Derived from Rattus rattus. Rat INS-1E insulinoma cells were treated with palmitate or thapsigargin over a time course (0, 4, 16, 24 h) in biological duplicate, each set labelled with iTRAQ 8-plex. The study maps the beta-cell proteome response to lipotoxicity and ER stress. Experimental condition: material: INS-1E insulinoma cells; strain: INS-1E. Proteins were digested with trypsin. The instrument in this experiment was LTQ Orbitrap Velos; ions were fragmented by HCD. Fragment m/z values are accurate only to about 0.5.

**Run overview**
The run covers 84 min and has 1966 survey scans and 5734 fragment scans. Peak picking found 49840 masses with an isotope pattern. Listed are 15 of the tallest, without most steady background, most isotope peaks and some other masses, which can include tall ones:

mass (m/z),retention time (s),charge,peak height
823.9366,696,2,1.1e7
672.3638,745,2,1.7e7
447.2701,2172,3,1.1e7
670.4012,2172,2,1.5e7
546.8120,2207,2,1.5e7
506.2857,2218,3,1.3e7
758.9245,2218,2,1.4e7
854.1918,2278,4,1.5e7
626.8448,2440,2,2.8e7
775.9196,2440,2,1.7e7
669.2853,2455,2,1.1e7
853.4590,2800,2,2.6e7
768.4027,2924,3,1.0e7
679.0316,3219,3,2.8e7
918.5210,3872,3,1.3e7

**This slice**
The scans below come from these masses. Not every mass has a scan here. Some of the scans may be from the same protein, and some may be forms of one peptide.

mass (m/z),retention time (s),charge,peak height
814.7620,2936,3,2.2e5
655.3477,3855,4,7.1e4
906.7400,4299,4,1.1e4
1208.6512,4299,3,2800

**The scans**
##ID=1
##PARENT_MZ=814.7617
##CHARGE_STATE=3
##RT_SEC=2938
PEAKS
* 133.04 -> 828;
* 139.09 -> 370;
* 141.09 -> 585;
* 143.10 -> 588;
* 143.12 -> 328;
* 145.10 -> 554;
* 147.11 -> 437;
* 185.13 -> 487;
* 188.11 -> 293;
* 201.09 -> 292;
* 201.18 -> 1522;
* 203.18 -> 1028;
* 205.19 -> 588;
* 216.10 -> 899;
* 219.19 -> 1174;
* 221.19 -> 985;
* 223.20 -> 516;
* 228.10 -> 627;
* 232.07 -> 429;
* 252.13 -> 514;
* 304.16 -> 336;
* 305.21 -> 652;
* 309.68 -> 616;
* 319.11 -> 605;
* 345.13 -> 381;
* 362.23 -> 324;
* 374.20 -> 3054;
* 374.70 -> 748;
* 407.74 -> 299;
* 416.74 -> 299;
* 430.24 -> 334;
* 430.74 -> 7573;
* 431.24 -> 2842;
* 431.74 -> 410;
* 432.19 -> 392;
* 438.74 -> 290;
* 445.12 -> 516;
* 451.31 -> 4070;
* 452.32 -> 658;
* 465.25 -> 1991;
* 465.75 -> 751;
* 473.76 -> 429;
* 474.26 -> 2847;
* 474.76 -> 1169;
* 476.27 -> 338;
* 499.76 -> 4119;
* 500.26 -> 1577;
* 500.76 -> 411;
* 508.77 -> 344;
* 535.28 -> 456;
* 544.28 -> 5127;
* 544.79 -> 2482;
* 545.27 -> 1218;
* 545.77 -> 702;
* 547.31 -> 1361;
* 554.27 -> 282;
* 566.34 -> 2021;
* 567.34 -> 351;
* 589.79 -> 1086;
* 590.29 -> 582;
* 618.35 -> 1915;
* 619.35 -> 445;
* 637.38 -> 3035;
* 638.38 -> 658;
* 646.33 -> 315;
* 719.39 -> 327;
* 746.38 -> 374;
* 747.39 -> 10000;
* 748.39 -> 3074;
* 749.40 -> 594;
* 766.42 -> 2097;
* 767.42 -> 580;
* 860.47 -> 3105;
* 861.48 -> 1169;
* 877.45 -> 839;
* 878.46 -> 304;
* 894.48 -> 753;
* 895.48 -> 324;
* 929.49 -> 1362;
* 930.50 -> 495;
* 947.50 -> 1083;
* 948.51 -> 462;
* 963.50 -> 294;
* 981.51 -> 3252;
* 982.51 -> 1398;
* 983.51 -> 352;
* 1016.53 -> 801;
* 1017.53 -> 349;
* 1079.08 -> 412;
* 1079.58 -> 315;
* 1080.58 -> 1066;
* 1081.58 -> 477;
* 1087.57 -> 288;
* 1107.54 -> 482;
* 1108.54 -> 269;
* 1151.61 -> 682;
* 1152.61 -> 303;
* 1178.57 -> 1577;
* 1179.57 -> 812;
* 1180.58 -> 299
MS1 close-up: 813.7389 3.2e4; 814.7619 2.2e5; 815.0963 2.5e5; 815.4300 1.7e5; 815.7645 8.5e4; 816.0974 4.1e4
Ranked matches:
1. [+304.2054]-ELAELVMFM[+15.9949]AQTFC[+57.0215]K[+304.2054] [very low]
Labelled peaks: {"b4 2+": 374.20, "y1": 451.31, "y1 13C": 452.32, "b2": 547.31, "b3": 618.35, "b4": 747.39, "b4 13C": 748.39, "b5": 860.47, "b5 13C": 861.48}

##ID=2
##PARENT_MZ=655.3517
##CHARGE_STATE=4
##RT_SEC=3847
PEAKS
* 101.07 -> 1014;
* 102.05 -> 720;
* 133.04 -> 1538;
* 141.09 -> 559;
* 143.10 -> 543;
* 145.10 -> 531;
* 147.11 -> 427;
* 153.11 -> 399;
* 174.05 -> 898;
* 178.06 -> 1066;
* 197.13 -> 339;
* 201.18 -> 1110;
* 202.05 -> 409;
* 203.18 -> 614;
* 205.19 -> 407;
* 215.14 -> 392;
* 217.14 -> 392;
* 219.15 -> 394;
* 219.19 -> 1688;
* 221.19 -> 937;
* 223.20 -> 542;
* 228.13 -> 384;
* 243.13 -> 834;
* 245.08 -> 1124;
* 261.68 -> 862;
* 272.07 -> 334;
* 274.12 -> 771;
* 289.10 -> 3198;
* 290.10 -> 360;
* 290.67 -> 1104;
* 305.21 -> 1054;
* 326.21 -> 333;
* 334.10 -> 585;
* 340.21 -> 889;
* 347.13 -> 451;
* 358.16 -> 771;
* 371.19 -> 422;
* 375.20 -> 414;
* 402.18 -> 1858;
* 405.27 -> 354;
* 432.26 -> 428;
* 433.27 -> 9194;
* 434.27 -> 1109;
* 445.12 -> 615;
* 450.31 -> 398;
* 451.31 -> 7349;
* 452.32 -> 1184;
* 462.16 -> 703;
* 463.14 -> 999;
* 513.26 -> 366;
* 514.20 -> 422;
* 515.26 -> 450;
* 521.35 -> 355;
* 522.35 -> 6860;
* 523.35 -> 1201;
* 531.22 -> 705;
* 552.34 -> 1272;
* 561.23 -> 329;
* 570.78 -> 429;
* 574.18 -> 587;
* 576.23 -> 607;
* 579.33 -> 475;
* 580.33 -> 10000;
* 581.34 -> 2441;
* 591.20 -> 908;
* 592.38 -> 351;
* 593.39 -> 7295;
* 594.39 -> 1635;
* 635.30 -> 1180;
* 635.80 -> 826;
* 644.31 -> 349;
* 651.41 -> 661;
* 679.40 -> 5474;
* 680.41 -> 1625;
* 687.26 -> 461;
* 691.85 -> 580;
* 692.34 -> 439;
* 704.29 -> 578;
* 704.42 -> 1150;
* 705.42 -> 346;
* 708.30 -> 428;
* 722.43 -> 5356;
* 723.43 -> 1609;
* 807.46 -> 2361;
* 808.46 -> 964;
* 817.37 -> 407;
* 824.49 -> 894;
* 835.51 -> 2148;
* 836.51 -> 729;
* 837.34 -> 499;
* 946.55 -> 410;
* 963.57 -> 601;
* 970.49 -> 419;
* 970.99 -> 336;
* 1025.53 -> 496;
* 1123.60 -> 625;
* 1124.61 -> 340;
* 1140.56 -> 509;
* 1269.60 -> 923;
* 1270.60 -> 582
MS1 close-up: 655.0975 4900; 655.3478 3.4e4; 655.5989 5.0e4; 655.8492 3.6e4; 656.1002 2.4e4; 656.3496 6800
Ranked matches:
1. [+304.2054]-M[+15.9949]ARLPGHPEVPGAEPGSAVRGGR [low]
Labelled peaks: {"y2-NH3": 215.14, "y3": 289.10, "b3 2+": 340.21, "b8 2+": 591.20, "a3": 651.41, "b3": 679.40, "b3 13C": 680.41, "b6": 946.55}

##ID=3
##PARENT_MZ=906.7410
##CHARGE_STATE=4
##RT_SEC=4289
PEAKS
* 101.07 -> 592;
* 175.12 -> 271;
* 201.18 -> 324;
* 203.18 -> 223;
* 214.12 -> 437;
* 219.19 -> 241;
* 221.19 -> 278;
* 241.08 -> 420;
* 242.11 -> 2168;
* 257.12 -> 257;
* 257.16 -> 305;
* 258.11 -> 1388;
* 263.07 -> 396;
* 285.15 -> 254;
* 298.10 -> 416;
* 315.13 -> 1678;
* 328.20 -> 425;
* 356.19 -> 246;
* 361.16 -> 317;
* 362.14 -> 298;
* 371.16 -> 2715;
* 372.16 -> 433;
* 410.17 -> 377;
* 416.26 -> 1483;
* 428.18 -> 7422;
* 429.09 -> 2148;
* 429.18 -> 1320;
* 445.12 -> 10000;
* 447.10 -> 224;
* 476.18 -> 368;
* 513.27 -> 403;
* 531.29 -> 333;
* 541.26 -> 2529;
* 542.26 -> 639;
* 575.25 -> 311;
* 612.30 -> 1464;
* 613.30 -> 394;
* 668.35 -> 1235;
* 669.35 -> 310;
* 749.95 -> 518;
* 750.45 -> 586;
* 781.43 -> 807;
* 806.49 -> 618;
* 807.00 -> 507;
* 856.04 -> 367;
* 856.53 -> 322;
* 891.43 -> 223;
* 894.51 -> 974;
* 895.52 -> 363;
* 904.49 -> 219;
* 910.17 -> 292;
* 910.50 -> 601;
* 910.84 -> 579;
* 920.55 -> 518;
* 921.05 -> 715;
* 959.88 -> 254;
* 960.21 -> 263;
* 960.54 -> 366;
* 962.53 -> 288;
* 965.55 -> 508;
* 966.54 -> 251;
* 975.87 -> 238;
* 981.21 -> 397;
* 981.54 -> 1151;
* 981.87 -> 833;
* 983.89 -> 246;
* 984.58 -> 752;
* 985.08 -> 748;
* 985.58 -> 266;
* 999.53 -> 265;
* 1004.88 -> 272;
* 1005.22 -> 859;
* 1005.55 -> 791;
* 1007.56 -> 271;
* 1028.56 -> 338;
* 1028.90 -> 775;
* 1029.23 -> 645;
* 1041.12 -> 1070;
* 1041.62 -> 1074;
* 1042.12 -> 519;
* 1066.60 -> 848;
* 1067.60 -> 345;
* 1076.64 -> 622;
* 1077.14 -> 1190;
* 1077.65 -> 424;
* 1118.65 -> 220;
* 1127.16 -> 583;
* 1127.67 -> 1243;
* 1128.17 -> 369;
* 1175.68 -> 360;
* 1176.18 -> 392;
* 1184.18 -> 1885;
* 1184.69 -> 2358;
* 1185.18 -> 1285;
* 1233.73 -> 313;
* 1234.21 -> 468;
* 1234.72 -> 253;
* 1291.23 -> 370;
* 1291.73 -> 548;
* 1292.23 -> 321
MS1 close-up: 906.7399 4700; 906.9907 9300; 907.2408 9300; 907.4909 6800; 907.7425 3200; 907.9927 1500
Ranked matches:
1. [+42.0106]-AEEGIAAGGVM[+15.9949]DVNTALQEVLK[+304.2054]TALIHNGLAR [very high]
Labelled peaks: {"y1": 175.12, "b8 2+": 371.16, "y4": 416.26, "y16 2+": 1041.12, "y19 2+": 1184.18}

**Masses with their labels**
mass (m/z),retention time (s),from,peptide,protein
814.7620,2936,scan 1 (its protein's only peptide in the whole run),[+304.2054]-ELAELVMFM[+15.9949]AQTFC[+57.0215]K[+304.2054] (only a guess),"Protein SDA1 (A6KK94), if the peptide is right (rests on one peptide)"
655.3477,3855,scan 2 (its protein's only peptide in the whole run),[+304.2054]-M[+15.9949]ARLPGHPEVPGAEPGSAVRGGR (uncertain),"Kcng2, if the peptide is right (rests on one peptide)"
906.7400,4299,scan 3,[+42.0106]-AEEGIAAGGVM[+15.9949]DVNTALQEVLK[+304.2054]TALIHNGLAR,a variant or close relative of Rps12
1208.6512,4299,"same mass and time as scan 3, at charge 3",[+42.0106]-AEEGIAAGGVM[+15.9949]DVNTALQEVLK[+304.2054]TALIHNGLAR,a variant or close relative of Rps12